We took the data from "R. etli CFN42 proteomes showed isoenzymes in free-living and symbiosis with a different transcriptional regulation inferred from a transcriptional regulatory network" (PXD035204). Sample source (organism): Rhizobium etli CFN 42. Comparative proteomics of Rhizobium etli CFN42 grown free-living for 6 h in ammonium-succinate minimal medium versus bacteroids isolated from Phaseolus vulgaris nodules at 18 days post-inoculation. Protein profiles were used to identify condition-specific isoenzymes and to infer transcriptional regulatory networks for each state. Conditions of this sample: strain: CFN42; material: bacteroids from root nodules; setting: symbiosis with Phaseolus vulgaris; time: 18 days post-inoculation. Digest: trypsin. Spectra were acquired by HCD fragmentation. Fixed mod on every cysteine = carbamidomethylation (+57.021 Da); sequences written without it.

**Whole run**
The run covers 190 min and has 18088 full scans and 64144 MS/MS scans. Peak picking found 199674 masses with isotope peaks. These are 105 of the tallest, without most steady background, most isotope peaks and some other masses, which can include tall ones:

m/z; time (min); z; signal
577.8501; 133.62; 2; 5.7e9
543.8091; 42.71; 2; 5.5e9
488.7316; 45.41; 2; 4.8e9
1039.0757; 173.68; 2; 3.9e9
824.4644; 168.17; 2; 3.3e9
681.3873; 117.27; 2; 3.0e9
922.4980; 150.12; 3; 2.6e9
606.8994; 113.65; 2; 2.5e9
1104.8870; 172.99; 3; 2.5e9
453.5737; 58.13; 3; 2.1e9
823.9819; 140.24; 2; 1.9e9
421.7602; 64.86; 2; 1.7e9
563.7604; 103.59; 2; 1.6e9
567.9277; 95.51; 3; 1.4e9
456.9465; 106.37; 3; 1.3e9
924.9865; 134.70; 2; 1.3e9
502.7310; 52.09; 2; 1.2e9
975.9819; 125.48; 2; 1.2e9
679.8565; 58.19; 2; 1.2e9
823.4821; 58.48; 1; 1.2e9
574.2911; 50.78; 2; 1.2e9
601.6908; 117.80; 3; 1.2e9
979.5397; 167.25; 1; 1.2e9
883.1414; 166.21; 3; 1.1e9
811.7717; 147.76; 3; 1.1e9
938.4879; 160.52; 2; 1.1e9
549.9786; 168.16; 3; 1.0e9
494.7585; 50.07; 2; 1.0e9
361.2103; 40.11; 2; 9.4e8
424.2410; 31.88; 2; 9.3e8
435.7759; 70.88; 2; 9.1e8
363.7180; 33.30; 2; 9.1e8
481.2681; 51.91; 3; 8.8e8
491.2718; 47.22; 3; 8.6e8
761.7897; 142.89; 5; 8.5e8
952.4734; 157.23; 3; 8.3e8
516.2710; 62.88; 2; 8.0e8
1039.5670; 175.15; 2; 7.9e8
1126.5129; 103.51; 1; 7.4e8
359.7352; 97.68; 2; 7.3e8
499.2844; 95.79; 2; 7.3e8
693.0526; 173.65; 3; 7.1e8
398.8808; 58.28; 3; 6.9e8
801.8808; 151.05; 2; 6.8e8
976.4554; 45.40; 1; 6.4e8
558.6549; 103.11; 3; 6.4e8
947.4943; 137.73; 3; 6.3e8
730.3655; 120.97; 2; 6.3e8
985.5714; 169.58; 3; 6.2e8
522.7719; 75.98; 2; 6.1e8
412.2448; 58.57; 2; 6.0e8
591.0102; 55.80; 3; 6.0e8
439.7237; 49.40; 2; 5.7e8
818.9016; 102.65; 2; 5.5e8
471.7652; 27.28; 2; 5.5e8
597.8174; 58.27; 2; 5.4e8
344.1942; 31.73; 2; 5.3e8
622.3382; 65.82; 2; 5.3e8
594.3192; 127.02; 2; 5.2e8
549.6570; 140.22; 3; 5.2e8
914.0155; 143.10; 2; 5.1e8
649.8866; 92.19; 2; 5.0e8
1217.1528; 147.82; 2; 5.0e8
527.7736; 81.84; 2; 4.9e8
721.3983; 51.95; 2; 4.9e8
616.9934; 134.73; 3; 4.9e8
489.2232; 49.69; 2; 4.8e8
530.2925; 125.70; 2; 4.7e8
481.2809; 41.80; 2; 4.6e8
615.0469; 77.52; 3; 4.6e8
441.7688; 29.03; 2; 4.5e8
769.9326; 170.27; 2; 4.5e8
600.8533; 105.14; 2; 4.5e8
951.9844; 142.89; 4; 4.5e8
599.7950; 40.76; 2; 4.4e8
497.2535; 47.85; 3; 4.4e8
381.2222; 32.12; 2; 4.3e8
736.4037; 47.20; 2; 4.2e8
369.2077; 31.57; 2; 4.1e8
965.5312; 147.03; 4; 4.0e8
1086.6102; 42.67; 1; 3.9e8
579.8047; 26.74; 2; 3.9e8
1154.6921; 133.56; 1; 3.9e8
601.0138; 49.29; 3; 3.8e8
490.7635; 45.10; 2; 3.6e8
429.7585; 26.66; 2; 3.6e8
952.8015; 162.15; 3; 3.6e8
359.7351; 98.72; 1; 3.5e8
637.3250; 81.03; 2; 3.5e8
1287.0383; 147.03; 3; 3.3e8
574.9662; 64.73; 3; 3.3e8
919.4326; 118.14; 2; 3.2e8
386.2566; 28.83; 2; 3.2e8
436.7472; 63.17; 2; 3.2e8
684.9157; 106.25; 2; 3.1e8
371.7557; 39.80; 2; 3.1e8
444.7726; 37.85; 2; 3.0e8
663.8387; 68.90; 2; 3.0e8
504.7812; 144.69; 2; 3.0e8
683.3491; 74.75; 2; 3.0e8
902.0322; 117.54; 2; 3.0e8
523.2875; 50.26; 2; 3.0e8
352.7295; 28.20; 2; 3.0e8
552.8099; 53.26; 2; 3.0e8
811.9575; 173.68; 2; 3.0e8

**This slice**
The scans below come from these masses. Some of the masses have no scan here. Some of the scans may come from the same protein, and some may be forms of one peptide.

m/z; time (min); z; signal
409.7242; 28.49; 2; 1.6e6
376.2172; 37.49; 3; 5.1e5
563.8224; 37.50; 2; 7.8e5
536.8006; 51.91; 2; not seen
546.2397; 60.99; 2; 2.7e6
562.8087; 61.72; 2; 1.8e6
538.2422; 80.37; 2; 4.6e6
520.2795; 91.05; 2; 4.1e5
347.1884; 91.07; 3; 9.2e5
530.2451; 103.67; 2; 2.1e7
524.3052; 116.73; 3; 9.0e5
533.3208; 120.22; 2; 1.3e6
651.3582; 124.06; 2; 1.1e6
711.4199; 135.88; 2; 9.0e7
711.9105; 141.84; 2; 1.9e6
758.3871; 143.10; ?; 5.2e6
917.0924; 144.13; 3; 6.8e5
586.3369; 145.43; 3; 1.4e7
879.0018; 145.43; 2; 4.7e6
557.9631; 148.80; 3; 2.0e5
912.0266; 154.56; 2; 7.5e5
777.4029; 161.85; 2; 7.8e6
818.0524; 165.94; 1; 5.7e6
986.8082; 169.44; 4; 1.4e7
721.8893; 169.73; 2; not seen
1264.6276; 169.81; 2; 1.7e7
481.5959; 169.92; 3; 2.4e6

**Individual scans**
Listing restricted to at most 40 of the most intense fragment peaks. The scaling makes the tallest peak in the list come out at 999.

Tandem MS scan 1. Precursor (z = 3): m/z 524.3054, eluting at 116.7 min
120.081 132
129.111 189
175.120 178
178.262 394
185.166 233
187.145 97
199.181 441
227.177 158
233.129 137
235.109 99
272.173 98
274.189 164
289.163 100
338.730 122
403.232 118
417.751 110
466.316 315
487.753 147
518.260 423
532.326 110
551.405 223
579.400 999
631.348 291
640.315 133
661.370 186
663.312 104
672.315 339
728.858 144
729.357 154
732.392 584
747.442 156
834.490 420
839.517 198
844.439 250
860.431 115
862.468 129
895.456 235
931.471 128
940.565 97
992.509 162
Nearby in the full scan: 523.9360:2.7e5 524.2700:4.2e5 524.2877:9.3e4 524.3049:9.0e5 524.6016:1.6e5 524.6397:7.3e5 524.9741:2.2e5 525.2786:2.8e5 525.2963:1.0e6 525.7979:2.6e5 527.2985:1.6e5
Rank 1: LRPVLPYTIDEVR [confident]
From: Ribose ABC transporter, substrate-binding protein (RHE_PD00087, Q8KIL5)
Interpreted peaks: 175.120 y1 | 274.189 y2 | 338.730 b6 2+ | 403.232 y3 | 466.316 b4 | 487.753 y8-H2O 2+ | 518.260 y4 | 551.405 a5 | 579.400 b5 | 631.348 y5 | 732.392 y6 | 839.517 b7 | 895.456 y7 | 940.565 b8 | 992.509 y8

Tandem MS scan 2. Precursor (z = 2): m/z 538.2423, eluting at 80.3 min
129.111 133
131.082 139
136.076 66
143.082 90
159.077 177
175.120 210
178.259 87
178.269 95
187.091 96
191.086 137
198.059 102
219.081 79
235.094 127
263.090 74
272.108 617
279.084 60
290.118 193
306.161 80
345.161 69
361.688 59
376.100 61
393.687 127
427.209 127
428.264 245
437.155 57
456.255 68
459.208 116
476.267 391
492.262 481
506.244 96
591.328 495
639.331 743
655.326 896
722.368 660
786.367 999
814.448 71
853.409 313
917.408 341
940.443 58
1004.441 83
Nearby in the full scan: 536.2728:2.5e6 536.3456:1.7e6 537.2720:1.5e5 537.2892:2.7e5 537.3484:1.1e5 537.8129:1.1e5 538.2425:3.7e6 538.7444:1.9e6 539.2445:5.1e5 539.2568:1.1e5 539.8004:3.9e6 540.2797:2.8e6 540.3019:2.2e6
Rank 1: ASMM[Oxidation]YGLMR [confident]
From: Isocitrate dehydrogenase [NADP] (icd, A0AAN1BFP8)
Interpreted peaks: 131.082 a2 | 136.076 Y immonium | 159.077 b2 | 175.120 y1 | 191.086 int. SM-CO | 219.081 int. SM | 272.108 b3-H2O | 279.084 int. MM[Oxidation] | 290.118 b3 | 306.161 y2 | 361.688 y6-CH4SO 2+ | 393.687 y6 2+ | 427.209 y7-CH4SO 2+ | 437.155 b4 | 459.208 y7 2+ | 476.267 y4 | 506.244 p-CH4SO 2+ | 639.331 y5 | 722.368 y6-CH4SO | 786.367 y6 | 853.409 y7-CH4SO | 917.408 y7 | 940.443 y8-CH4SO | 1004.441 y8

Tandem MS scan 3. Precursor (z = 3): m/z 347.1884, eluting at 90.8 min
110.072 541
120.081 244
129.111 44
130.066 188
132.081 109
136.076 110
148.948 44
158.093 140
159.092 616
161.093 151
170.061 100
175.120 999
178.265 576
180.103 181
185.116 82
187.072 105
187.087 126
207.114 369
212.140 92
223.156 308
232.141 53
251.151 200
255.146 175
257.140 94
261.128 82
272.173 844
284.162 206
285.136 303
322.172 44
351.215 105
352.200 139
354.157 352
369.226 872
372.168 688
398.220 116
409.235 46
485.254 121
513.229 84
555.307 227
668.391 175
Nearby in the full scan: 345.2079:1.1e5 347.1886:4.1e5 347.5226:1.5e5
Rank 1: SFHIWPPR [confident]
From: Ribose ABC transporter, substrate-binding protein (RHE_PD00087, Q8KIL5)
Interpreted peaks: 110.072 H immonium | 120.081 F immonium | 158.093 y1-NH3 | 159.092 W immonium | 175.120 y1 | 185.116 y3 2+ | 207.114 a2 | 223.156 int. HI-CO | 251.151 int. HI | 255.146 y2-NH3 | 257.140 int. FH-CO | 272.173 y2 | 285.136 int. FH | 351.215 y3-H2O | 352.200 y3-NH3 | 354.157 b3-H2O | 369.226 y3 | 372.168 b3 | 398.220 int. FHI | 485.254 b4 | 555.307 y4 | 668.391 y5

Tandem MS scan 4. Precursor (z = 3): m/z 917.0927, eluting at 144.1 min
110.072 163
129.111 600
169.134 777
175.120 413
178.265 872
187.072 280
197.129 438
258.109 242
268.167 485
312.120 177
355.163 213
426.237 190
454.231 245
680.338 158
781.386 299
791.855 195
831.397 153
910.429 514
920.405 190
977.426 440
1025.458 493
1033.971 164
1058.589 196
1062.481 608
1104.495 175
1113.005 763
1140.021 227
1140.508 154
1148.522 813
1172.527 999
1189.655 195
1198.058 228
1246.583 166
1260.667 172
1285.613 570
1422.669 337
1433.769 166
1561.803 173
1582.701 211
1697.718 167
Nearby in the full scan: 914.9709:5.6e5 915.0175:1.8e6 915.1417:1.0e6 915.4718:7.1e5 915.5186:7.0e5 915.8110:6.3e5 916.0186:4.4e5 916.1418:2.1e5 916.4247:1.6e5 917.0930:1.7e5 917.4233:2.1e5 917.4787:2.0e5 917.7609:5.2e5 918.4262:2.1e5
Rank 1: ADAPVATGINAADCHLFDETGTAFER [confident]
From: Probable sugar uptake ABC transporter, ATP-binding protein (RHE_PE00371, Q2K110)
Interpreted peaks: 110.072 H immonium | 169.134 int. PV-CO | 175.120 y1 | 187.072 b2 | 197.129 int. PV | 258.109 b3 | 268.167 int. APV | 355.163 b4 | 426.237 a5 | 454.231 b5 | 680.338 y6 | 781.386 y7 | 791.855 y13 2+ | 831.397 y23 3+ | 910.429 y8 | 977.426 y17 2+ | 1025.458 y9 | 1033.971 y18 2+ | 1062.481 y19 2+ | 1104.495 y20-NH3 2+ | 1113.005 y20 2+ | 1148.522 y21 2+ | 1172.527 y10 | 1198.058 y22 2+ | 1246.583 y23 2+ | 1285.613 y11 | 1422.669 y12 | 1582.701 y13 | 1697.718 y14

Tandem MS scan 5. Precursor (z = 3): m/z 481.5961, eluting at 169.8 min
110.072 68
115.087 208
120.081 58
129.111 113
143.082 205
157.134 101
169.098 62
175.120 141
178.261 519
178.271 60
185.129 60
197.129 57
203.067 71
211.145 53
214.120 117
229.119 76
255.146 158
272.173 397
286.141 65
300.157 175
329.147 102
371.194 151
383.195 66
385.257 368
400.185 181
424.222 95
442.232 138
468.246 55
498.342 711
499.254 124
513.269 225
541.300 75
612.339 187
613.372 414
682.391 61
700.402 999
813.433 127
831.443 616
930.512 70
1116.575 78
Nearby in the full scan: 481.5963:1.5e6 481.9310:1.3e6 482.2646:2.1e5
Rank 1: AAALDAVMSDLLPR [confident]
From: Ribose ABC transporter, substrate-binding protein (RHE_PD00087, Q8KIL5)
Interpreted peaks: 115.087 a2 | 143.082 b2 | 157.134 int. AL-CO | 175.120 y1 | 185.129 int. AL | 203.067 int. SD | 211.145 int. LP | 214.120 b3 | 229.119 int. LD | 255.146 y2-NH3 | 272.173 y2 | 286.141 int. DAV | 300.157 int. ALD | 371.194 int. AALD | 385.257 y3 | 424.222 b5-H2O | 442.232 b5 | 498.342 y4 | 513.269 b6 | 612.339 b7 | 613.372 y5 | 682.391 y6-H2O | 700.402 y6 | 813.433 y7-H2O | 831.443 y7 | 930.512 y8 | 1116.575 y10

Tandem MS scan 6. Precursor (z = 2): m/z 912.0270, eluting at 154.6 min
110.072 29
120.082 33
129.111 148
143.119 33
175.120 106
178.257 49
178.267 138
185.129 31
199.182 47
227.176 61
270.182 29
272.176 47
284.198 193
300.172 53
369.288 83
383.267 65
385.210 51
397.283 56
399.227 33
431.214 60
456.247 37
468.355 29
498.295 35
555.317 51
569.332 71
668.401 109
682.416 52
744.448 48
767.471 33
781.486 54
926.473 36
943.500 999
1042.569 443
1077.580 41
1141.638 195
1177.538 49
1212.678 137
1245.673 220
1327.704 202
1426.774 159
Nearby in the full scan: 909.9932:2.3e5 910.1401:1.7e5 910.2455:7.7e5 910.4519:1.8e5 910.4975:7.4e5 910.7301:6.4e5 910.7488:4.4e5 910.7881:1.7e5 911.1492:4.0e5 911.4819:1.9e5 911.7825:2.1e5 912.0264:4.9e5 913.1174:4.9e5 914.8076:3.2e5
Rank 1: LLGIVDAVVPTGNSVAAAR [confident]
From: Probable enoyl-CoA hydratase protein (RHE_CH01721, Q2K9H0)
Interpreted peaks: 175.120 y1 | 199.182 a2 | 227.176 b2 | 270.182 int. GIV | 284.198 b3 | 369.288 a4 | 383.267 int. LGIV | 385.210 int. GIVD | 397.283 b4 | 399.227 int. IVDA | 682.416 b7 | 781.486 b8 | 926.473 y10-NH3 | 943.500 y10 | 1042.569 y11 | 1141.638 y12 | 1212.678 y13 | 1327.704 y14 | 1426.774 y15

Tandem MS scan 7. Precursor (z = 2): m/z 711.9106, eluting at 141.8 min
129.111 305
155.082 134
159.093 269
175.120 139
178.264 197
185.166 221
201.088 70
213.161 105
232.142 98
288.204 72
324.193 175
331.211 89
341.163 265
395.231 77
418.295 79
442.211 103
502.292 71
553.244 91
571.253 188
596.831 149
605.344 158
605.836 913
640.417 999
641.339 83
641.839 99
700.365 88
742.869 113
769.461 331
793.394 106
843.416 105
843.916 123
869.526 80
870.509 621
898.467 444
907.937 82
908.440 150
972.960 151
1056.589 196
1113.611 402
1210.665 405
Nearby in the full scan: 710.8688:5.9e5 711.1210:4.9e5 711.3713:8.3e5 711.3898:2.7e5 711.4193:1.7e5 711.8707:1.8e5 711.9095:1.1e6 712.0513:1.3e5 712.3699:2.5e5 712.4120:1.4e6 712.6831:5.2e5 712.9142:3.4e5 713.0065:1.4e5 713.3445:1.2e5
Rank 1: LVPGWTQ[Deamidated]PIVVGR [confident]
From: Isocitrate dehydrogenase [NADP] (icd, A0AAN1BFP8)
Interpreted peaks: 155.082 int. PG | 159.093 W immonium | 175.120 y1 | 185.166 a2 | 213.161 b2 | 232.142 y2 | 331.211 y3 | 341.163 int. PGW | 442.211 int. PGWT | 571.253 int. PGWTQ[Deamidated] | 596.831 y11-H2O 2+ | 605.836 y11 2+ | 640.417 y6 | 769.461 y7 | 870.509 y8 | 1056.589 y9 | 1113.611 y10 | 1210.665 y11

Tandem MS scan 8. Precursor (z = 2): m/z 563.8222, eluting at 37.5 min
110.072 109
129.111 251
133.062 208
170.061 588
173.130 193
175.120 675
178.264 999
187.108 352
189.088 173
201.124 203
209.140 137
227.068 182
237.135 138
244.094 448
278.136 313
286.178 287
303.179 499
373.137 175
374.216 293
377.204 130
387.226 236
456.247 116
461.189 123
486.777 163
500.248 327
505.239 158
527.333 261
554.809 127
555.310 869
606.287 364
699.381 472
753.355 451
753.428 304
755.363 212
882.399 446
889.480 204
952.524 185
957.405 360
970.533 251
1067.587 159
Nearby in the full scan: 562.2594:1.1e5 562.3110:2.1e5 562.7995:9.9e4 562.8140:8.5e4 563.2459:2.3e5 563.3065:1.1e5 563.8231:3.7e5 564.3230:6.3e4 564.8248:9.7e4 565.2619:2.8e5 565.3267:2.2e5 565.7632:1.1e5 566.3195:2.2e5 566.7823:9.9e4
Rank 1: RVSALPEAQR [confident]
From: RNA polymerase sigma factor protein (Sigma-24) (rpoE1, Q2KC76)
Interpreted peaks: 175.120 y1 | 303.179 y2 | 374.216 y3 | 527.333 b5 | 555.310 p-NH3 2+ | 753.428 b7 | 952.524 b9 | 970.533 y9
Likely also present: DQEFTSDQR, 2+, precursor 563.25. Ions: 244.094 b2 | 373.137 b3 | 505.239 y4 | 606.287 y5 | 753.355 y6 | 882.399 y7

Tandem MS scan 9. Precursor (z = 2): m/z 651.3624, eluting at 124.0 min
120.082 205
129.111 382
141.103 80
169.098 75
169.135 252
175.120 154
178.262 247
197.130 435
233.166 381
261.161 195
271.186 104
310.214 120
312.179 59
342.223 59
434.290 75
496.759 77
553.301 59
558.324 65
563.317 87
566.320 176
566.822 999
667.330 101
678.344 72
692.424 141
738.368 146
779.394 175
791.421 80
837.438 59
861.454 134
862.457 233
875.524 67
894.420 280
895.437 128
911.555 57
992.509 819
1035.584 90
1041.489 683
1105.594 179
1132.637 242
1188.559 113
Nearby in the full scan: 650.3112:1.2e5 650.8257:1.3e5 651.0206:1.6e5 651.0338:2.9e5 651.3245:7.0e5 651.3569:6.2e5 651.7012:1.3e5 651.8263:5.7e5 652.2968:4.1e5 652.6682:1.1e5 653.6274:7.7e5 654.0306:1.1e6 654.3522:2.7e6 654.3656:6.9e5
Relative to scan 1, this peptide measures about 269.18 Da lighter. Recurring here: that scan's y1 and y8. Moved by the same mass: scan 1's b4 to 197.130 (b2 here), b5 to 310.214 (b3 here).
Rank 1: PVLPYTIDEVR [possible]
From: Ribose ABC transporter, substrate-binding protein (RHE_PD00087, Q8KIL5), if the peptide is right
Interpreted peaks: 169.135 a2 | 175.120 y1 | 197.130 b2 | 310.214 b3 | 496.759 y8 2+ | 553.301 y9 2+ | 992.509 y8 | 1105.594 y9

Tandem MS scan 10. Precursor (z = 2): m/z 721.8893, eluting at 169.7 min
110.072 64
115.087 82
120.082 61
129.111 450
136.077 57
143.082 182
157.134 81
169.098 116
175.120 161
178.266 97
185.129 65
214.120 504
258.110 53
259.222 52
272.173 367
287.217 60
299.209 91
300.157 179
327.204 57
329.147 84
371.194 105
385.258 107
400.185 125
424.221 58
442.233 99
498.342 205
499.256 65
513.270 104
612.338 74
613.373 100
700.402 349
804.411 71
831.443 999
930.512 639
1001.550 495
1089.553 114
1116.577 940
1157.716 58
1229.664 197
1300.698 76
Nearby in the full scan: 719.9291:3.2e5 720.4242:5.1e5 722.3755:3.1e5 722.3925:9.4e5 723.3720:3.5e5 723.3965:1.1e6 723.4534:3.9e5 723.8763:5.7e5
Same neutral mass as scan 5, at another charge and at about the same time. Shared peaks include that scan's y2, y3, y4, y5, y6, y7, y8 and y10.
Rank 1: AAALDAVMSDLLPR [confident]
From: Ribose ABC transporter, substrate-binding protein (RHE_PD00087, Q8KIL5)
Interpreted peaks: 115.087 a2 | 143.082 b2 | 157.134 int. AL-CO | 175.120 y1 | 185.129 int. AL | 214.120 b3 | 272.173 y2 | 299.209 a4 | 300.157 int. ALD | 327.204 b4 | 371.194 int. AALD | 385.258 y3 | 424.221 b5-H2O | 442.233 b5 | 498.342 y4 | 513.270 b6 | 612.338 b7 | 613.373 y5 | 700.402 y6 | 831.443 y7 | 930.512 y8 | 1001.550 y9 | 1116.577 y10 | 1229.664 y11 | 1300.698 y12

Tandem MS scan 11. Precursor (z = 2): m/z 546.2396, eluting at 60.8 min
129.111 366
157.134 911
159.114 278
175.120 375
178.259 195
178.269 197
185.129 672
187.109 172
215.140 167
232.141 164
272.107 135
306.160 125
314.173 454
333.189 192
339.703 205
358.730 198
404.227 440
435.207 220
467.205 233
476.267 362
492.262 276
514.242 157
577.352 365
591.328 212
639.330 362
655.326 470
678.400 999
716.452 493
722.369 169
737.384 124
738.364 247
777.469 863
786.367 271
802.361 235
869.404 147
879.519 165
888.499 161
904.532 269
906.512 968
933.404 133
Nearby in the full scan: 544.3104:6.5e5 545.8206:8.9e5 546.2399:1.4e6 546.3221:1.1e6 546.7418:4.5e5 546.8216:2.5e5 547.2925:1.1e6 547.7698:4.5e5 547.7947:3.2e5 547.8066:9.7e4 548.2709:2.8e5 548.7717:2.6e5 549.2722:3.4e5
Compared with scan 2, this peptide measures about 15.99 Da heavier. Shared peaks include that scan's y1, y2, y4, y5 and y6. Moved by the same mass, divided by the ion's charge: scan 2's y7 to 933.404, y7 2+ to 467.205.
Rank 1: ASM[Oxidation]M[Oxidation]YGLMR [likely] or ASMM[Oxidation]YGLM[Oxidation]R [unlikely]
Too few site-determining ions to place the modification firmly.
From: Isocitrate dehydrogenase [NADP] (icd, A0AAN1BFP8)
Interpreted peaks, taking the likeliest candidate: 175.120 y1 | 306.160 y2 | 435.207 y7-CH4SO 2+ | 467.205 y7 2+ | 476.267 y4 | 514.242 p-CH4SO 2+ | 639.330 y5 | 722.369 y6-CH4SO | 786.367 y6 | 869.404 y7-CH4SO | 933.404 y7

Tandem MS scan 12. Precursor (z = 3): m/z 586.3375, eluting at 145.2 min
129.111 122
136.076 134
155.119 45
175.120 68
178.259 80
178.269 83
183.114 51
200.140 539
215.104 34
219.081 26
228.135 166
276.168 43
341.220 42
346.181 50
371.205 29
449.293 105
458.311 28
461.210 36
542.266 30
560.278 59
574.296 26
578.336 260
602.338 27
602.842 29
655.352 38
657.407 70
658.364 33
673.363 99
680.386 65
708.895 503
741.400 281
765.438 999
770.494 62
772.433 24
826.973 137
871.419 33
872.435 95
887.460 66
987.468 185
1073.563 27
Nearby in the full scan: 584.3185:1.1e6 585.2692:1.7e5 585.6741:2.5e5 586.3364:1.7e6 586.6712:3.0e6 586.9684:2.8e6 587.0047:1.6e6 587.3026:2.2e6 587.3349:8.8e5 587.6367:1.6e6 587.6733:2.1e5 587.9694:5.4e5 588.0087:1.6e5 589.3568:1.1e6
Rank 1: NILGGVIFREPIICR [probable]
From: Isocitrate dehydrogenase [NADP] (icd, A0AAN1BFP8)
Interpreted peaks: 175.120 y1 | 200.140 a2 | 228.135 b2 | 341.220 b3 | 602.338 y9 2+ | 602.842 y9 2+ 13C | 680.386 y11 2+ | 708.895 y12 2+ | 765.438 y13 2+ | 1073.563 y8-NH3

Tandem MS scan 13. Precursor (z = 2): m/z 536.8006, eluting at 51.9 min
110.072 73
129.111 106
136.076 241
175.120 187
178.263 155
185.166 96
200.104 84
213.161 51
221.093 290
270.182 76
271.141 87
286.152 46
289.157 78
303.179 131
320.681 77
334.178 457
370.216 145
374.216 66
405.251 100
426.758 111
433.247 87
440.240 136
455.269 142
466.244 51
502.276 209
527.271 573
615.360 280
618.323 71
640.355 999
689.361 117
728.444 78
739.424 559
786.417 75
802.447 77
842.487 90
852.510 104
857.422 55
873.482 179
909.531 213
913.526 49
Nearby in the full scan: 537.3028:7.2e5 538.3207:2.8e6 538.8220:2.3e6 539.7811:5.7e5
Rank 1: YGLVLSHQR [confident]
From: RNA polymerase sigma factor protein (Sigma-24) (rpoE1, Q2KC76)
Interpreted peaks: 110.072 H immonium | 136.076 Y immonium | 175.120 y1 | 185.166 int. LV-CO | 213.161 int. LV | 221.093 b2 | 270.182 int. GLV | 286.152 y2-NH3 | 303.179 y2 | 320.681 y5 2+ | 334.178 b3 | 370.216 y6 2+ | 405.251 a4 | 426.758 y7 2+ | 433.247 b4 | 440.240 y3 | 455.269 y8 2+ | 466.244 int. LSHQ | 527.271 y4 | 640.355 y5 | 739.424 y6 | 852.510 y7 | 909.531 y8
Likely also present: AQALASEVAGR, 2+, precursor 536.79. Ions: 200.104 b2 | 271.141 b3 | 618.323 y6 | 689.361 y7 | 802.447 y8 | 873.482 y9

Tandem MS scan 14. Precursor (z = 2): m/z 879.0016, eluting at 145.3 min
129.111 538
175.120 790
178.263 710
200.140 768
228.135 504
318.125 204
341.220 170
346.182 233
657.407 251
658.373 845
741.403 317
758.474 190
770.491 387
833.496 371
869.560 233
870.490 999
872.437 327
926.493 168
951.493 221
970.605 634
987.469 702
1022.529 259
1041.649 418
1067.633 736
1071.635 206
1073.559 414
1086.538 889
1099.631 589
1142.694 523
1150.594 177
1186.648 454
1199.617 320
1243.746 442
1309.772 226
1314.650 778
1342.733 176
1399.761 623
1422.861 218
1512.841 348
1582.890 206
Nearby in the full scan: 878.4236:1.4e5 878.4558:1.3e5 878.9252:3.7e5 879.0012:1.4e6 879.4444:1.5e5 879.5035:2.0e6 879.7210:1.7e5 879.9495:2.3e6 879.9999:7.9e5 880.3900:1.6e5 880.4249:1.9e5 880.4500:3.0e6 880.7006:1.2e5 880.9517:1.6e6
Same neutral mass as scan 12, at another charge and at about the same time. Shared peaks include scan 12's b2, b3 and y1.
Rank 1: NILGGVIFREPIICR [probable]
From: Isocitrate dehydrogenase [NADP] (icd, A0AAN1BFP8)
Interpreted peaks: 175.120 y1 | 200.140 a2 | 228.135 b2 | 318.125 y2-NH3 | 341.220 b3 | 658.373 y5 | 870.490 p-NH3 2+ | 926.493 y7-NH3 | 1071.635 a10 | 1073.559 y8-NH3 | 1099.631 b10 | 1186.648 y9-NH3 | 1309.772 b12 | 1342.733 y11-NH3 | 1399.761 y12-NH3 | 1422.861 b13 | 1512.841 y13-NH3 | 1582.890 b14

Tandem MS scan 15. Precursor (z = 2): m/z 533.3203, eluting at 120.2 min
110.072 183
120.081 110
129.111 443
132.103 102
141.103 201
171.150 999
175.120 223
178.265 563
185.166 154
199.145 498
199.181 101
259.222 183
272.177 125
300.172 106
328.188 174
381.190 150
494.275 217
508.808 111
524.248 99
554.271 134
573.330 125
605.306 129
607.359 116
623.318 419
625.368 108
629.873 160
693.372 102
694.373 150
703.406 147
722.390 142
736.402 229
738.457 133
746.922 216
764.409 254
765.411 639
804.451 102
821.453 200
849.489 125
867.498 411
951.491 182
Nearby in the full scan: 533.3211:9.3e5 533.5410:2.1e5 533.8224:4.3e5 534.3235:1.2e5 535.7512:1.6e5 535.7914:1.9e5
Rank 1: VVELGSHVII [confident]
From: Probable potassium transport system protein Kup 1 (kup1, Q2KBW4)
Interpreted peaks: 110.072 H immonium | 132.103 y1 | 171.150 a2 | 199.145 b2 | 328.188 b3 | 381.190 int. GSHV | 607.359 y6-H2O | 625.368 y6 | 722.390 b7 | 738.457 y7 | 821.453 b8 | 849.489 y8-H2O | 867.498 y8

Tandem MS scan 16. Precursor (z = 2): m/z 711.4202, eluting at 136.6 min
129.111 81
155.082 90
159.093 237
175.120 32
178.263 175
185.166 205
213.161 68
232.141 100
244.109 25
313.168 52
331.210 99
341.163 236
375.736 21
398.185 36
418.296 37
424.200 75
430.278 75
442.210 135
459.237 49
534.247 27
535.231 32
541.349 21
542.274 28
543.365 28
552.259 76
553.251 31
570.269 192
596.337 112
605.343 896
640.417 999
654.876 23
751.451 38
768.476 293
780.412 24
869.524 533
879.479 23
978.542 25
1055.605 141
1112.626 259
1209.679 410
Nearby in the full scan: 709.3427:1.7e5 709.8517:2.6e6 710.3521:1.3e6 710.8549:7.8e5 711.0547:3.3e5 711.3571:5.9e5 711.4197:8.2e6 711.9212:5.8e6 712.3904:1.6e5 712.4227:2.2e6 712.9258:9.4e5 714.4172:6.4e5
Against scan 7, the neutral mass is about 0.98 Da lighter. Shared peaks include that scan's b2, y1, y2, y3 and y6. Moved by the same mass: that scan's y7 to 768.476, y8 to 869.524, y9 to 1055.605, y10 to 1112.626, y11 to 1209.679.
Rank 1: LVPGWTQPIVVGR [confident]
From: Isocitrate dehydrogenase [NADP] (icd, A0AAN1BFP8)
Interpreted peaks: 155.082 int. PG | 159.093 W immonium | 175.120 y1 | 185.166 a2 | 213.161 b2 | 232.141 y2 | 244.109 int. GW | 331.210 y3 | 341.163 int. PGW | 430.278 y4 | 442.210 int. PGWT | 543.365 y5 | 570.269 int. PGWTQ | 596.337 y11-H2O 2+ | 605.343 y11 2+ | 640.417 y6 | 654.876 y12 2+ | 751.451 y7-NH3 | 768.476 y7 | 869.524 y8 | 879.479 b8 | 1055.605 y9 | 1112.626 y10 | 1209.679 y11

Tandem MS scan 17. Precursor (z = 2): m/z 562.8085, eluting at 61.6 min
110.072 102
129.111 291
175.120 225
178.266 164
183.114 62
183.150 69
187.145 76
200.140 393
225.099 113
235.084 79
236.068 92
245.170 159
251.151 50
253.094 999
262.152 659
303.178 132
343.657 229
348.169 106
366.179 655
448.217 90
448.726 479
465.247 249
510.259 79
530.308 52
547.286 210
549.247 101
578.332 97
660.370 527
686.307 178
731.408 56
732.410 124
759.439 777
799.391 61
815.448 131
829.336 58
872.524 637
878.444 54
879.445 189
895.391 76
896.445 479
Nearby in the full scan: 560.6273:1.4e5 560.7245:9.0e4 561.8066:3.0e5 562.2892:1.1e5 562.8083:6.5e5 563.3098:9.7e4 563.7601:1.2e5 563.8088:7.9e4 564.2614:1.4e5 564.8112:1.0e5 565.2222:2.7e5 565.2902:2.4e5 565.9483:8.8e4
Rank 1: DHLVIVADSR [confident]
From: Hydrolase protein (RHE_CH00113, Q2KDZ8)
Interpreted peaks: 110.072 H immonium | 175.120 y1 | 225.099 a2 | 235.084 b2-H2O | 251.151 int. HL | 253.094 b2 | 262.152 y2 | 348.169 b3-H2O | 366.179 b3 | 448.217 y4 | 465.247 b4 | 547.286 y5 | 578.332 b5 | 660.370 y6 | 759.439 y7 | 872.524 y8
Likely also present: NLPLHMDGAR, 2+, precursor 562.29. Ions: 303.178 y3 | 549.247 y5 | 686.307 y6 | 799.391 y7 | 896.445 y8

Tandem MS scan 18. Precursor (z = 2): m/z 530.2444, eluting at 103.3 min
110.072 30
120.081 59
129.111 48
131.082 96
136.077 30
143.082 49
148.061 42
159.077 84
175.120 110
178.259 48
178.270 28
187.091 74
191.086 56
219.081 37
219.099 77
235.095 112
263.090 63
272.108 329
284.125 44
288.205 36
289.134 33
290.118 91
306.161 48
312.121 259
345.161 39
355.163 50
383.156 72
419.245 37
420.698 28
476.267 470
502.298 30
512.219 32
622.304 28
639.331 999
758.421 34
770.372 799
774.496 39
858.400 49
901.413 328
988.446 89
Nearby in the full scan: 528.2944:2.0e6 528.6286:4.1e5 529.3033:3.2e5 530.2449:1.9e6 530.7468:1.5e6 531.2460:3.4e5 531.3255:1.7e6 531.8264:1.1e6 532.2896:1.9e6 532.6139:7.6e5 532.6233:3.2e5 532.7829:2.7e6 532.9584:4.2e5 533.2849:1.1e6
Relative to scan 2, this peptide measures about 16.00 Da lighter. Recurring here: scan 2's b2, b3, y1, y2, y4 and y5. Shifted by that mass: that scan's y6 to 770.372, y7 to 901.413, y8 to 988.446.
Rank 1: ASMMYGLMR [confident]
From: Isocitrate dehydrogenase [NADP] (icd, A0AAN1BFP8)
Interpreted peaks: 131.082 a2 | 136.077 Y immonium | 159.077 b2 | 175.120 y1 | 191.086 int. SM-CO | 219.081 int. SM | 235.095 int. MM-CO | 263.090 int. MM | 272.108 b3-H2O | 289.134 y2-NH3 | 290.118 b3 | 306.161 y2 | 419.245 y3 | 476.267 y4 | 622.304 y5-NH3 | 639.331 y5 | 770.372 y6 | 901.413 y7 | 988.446 y8

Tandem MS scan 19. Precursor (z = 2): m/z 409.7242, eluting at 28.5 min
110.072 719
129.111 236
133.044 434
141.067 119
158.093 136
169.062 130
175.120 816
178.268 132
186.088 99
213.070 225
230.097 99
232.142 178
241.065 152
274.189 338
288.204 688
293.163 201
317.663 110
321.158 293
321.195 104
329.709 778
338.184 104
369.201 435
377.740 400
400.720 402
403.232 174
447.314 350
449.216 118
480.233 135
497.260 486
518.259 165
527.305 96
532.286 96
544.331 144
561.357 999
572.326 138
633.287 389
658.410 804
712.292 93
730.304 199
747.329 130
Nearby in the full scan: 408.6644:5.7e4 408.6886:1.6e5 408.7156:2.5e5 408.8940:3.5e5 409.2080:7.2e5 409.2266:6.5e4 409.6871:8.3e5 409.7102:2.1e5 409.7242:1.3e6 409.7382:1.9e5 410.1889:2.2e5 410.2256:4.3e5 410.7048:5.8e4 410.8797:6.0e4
Rank 1: IAHQHGR [probable]
Interpreted peaks: 110.072 H immonium | 158.093 y1-NH3 | 175.120 y1 | 232.142 y2 | 317.663 y5 2+ | 369.201 y3 | 400.720 p-H2O 2+ | 480.233 y4-NH3 | 497.260 y4

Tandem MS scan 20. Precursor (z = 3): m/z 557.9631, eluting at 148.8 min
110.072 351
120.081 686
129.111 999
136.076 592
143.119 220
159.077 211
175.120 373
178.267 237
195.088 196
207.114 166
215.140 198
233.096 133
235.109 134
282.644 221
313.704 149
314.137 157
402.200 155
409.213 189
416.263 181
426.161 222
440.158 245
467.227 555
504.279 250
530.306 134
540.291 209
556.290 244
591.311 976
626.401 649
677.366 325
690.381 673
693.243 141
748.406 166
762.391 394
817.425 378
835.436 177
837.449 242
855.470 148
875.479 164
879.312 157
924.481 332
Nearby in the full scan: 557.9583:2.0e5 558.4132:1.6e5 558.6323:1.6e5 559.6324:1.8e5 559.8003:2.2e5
Rank 1: HTDIPLASFVSSIER [confident]
From: Probable potassium transport system protein Kup 1 (kup1, Q2KBW4)
Interpreted peaks: 110.072 H immonium | 120.081 F immonium | 159.077 int. AS | 175.120 y1 | 207.114 int. SF-CO | 235.109 int. SF | 282.644 b5 2+ | 409.213 b8-H2O 2+ | 467.227 b4 | 504.279 y4 | 591.311 y5 | 677.366 b6 | 690.381 y6 | 748.406 b7 | 817.425 b8-H2O | 835.436 b8 | 837.449 y7 | 924.481 y8

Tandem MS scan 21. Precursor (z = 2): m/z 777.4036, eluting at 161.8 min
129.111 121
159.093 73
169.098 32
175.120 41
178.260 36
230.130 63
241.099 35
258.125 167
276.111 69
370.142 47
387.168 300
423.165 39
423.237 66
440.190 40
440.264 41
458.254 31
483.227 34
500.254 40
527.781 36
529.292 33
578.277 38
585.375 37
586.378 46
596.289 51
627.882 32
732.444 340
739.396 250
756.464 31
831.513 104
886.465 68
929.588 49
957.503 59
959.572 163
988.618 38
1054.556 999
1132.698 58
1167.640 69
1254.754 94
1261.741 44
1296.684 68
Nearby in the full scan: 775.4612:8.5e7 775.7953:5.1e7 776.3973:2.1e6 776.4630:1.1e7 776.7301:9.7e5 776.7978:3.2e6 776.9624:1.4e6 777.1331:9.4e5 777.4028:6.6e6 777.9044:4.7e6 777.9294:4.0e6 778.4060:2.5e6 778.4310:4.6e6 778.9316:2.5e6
Rank 1: WAELPAFPAMPAPR [confident]
From: Hydrolase protein (RHE_CH00113, Q2KDZ8)
Interpreted peaks: 159.093 W immonium | 169.098 int. PA | 175.120 y1 | 230.130 a2 | 258.125 b2 | 387.168 b3 | 423.237 y4-NH3 | 440.264 y4 | 500.254 b4 | 527.781 y10 2+ | 739.396 y7 | 886.465 y8 | 957.503 y9 | 1054.556 y10 | 1167.640 y11 | 1296.684 y12

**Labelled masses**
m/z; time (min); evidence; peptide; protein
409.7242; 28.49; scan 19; IAHQHGR; -
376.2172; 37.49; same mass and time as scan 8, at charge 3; RVSALPEAQR; rpoE1
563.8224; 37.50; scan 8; RVSALPEAQR; rpoE1
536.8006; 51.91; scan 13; YGLVLSHQR; rpoE1
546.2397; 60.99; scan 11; ASM[Oxidation]M[Oxidation]YGLMR (site uncertain); icd
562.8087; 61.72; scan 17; DHLVIVADSR; Hydrolase protein (Q2KDZ8)
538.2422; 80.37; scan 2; ASMM[Oxidation]YGLMR; icd
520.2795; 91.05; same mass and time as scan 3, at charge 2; SFHIWPPR; Ribose ABC transporter, substrate-binding protein (Q8KIL5)
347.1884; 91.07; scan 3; SFHIWPPR; Ribose ABC transporter, substrate-binding protein (Q8KIL5)
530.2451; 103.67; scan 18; ASMMYGLMR; icd
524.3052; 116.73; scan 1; LRPVLPYTIDEVR; Ribose ABC transporter, substrate-binding protein (Q8KIL5)
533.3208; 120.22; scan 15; VVELGSHVII; kup1
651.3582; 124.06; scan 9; PVLPYTIDEVR (uncertain); Ribose ABC transporter, substrate-binding protein (Q8KIL5), if the peptide is right
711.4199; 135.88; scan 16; LVPGWTQPIVVGR; icd
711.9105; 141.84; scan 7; LVPGWTQ[Deamidated]PIVVGR; icd
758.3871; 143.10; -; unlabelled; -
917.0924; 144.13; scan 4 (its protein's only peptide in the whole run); ADAPVATGINAADCHLFDETGTAFER; Probable sugar uptake ABC transporter, ATP-binding protein (Q2K110) (rests on one peptide)
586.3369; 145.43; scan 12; NILGGVIFREPIICR; icd
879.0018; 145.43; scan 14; NILGGVIFREPIICR; icd
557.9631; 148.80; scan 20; HTDIPLASFVSSIER; kup1
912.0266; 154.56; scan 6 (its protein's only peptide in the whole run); LLGIVDAVVPTGNSVAAAR; Probable enoyl-CoA hydratase protein (Q2K9H0) (rests on one peptide)
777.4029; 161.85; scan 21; WAELPAFPAMPAPR; Hydrolase protein (Q2KDZ8)
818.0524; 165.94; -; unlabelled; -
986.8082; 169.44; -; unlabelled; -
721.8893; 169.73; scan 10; AAALDAVMSDLLPR; Ribose ABC transporter, substrate-binding protein (Q8KIL5)
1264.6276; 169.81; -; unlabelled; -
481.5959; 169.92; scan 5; AAALDAVMSDLLPR; Ribose ABC transporter, substrate-binding protein (Q8KIL5)

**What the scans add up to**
- Scans 1, 3, 5 and 10: 3 peptides of Ribose ABC transporter, substrate-binding protein (RHE_PD00087, Q8KIL5). These scans cover residues 78-91, 300-307 and 332-344 of its 388 residues. Scan 9 may belong here too.
- Scans 2, 7, 11, 12, 14, 16 and 18: 3 peptides of Isocitrate dehydrogenase [NADP] (icd, A0AAN1BFP8). These scans cover residues 101-115, 120-132 and 193-201 of its 403 residues.
- Scans 8 and 13: 2 peptides of RNA polymerase sigma factor protein (Sigma-24) (rpoE1, Q2KC76). These scans cover residues 63-71 and 152-161 of its 209 residues.
- Scans 15 and 20: 2 peptides of Probable potassium transport system protein Kup 1 (kup1, Q2KBW4). These scans cover residues 460-474 and 623-632 of its 632 residues.
- Scans 17 and 21: 2 peptides of Hydrolase protein (RHE_CH00113, Q2KDZ8). These scans cover residues 27-40 and 86-95 of its 283 residues.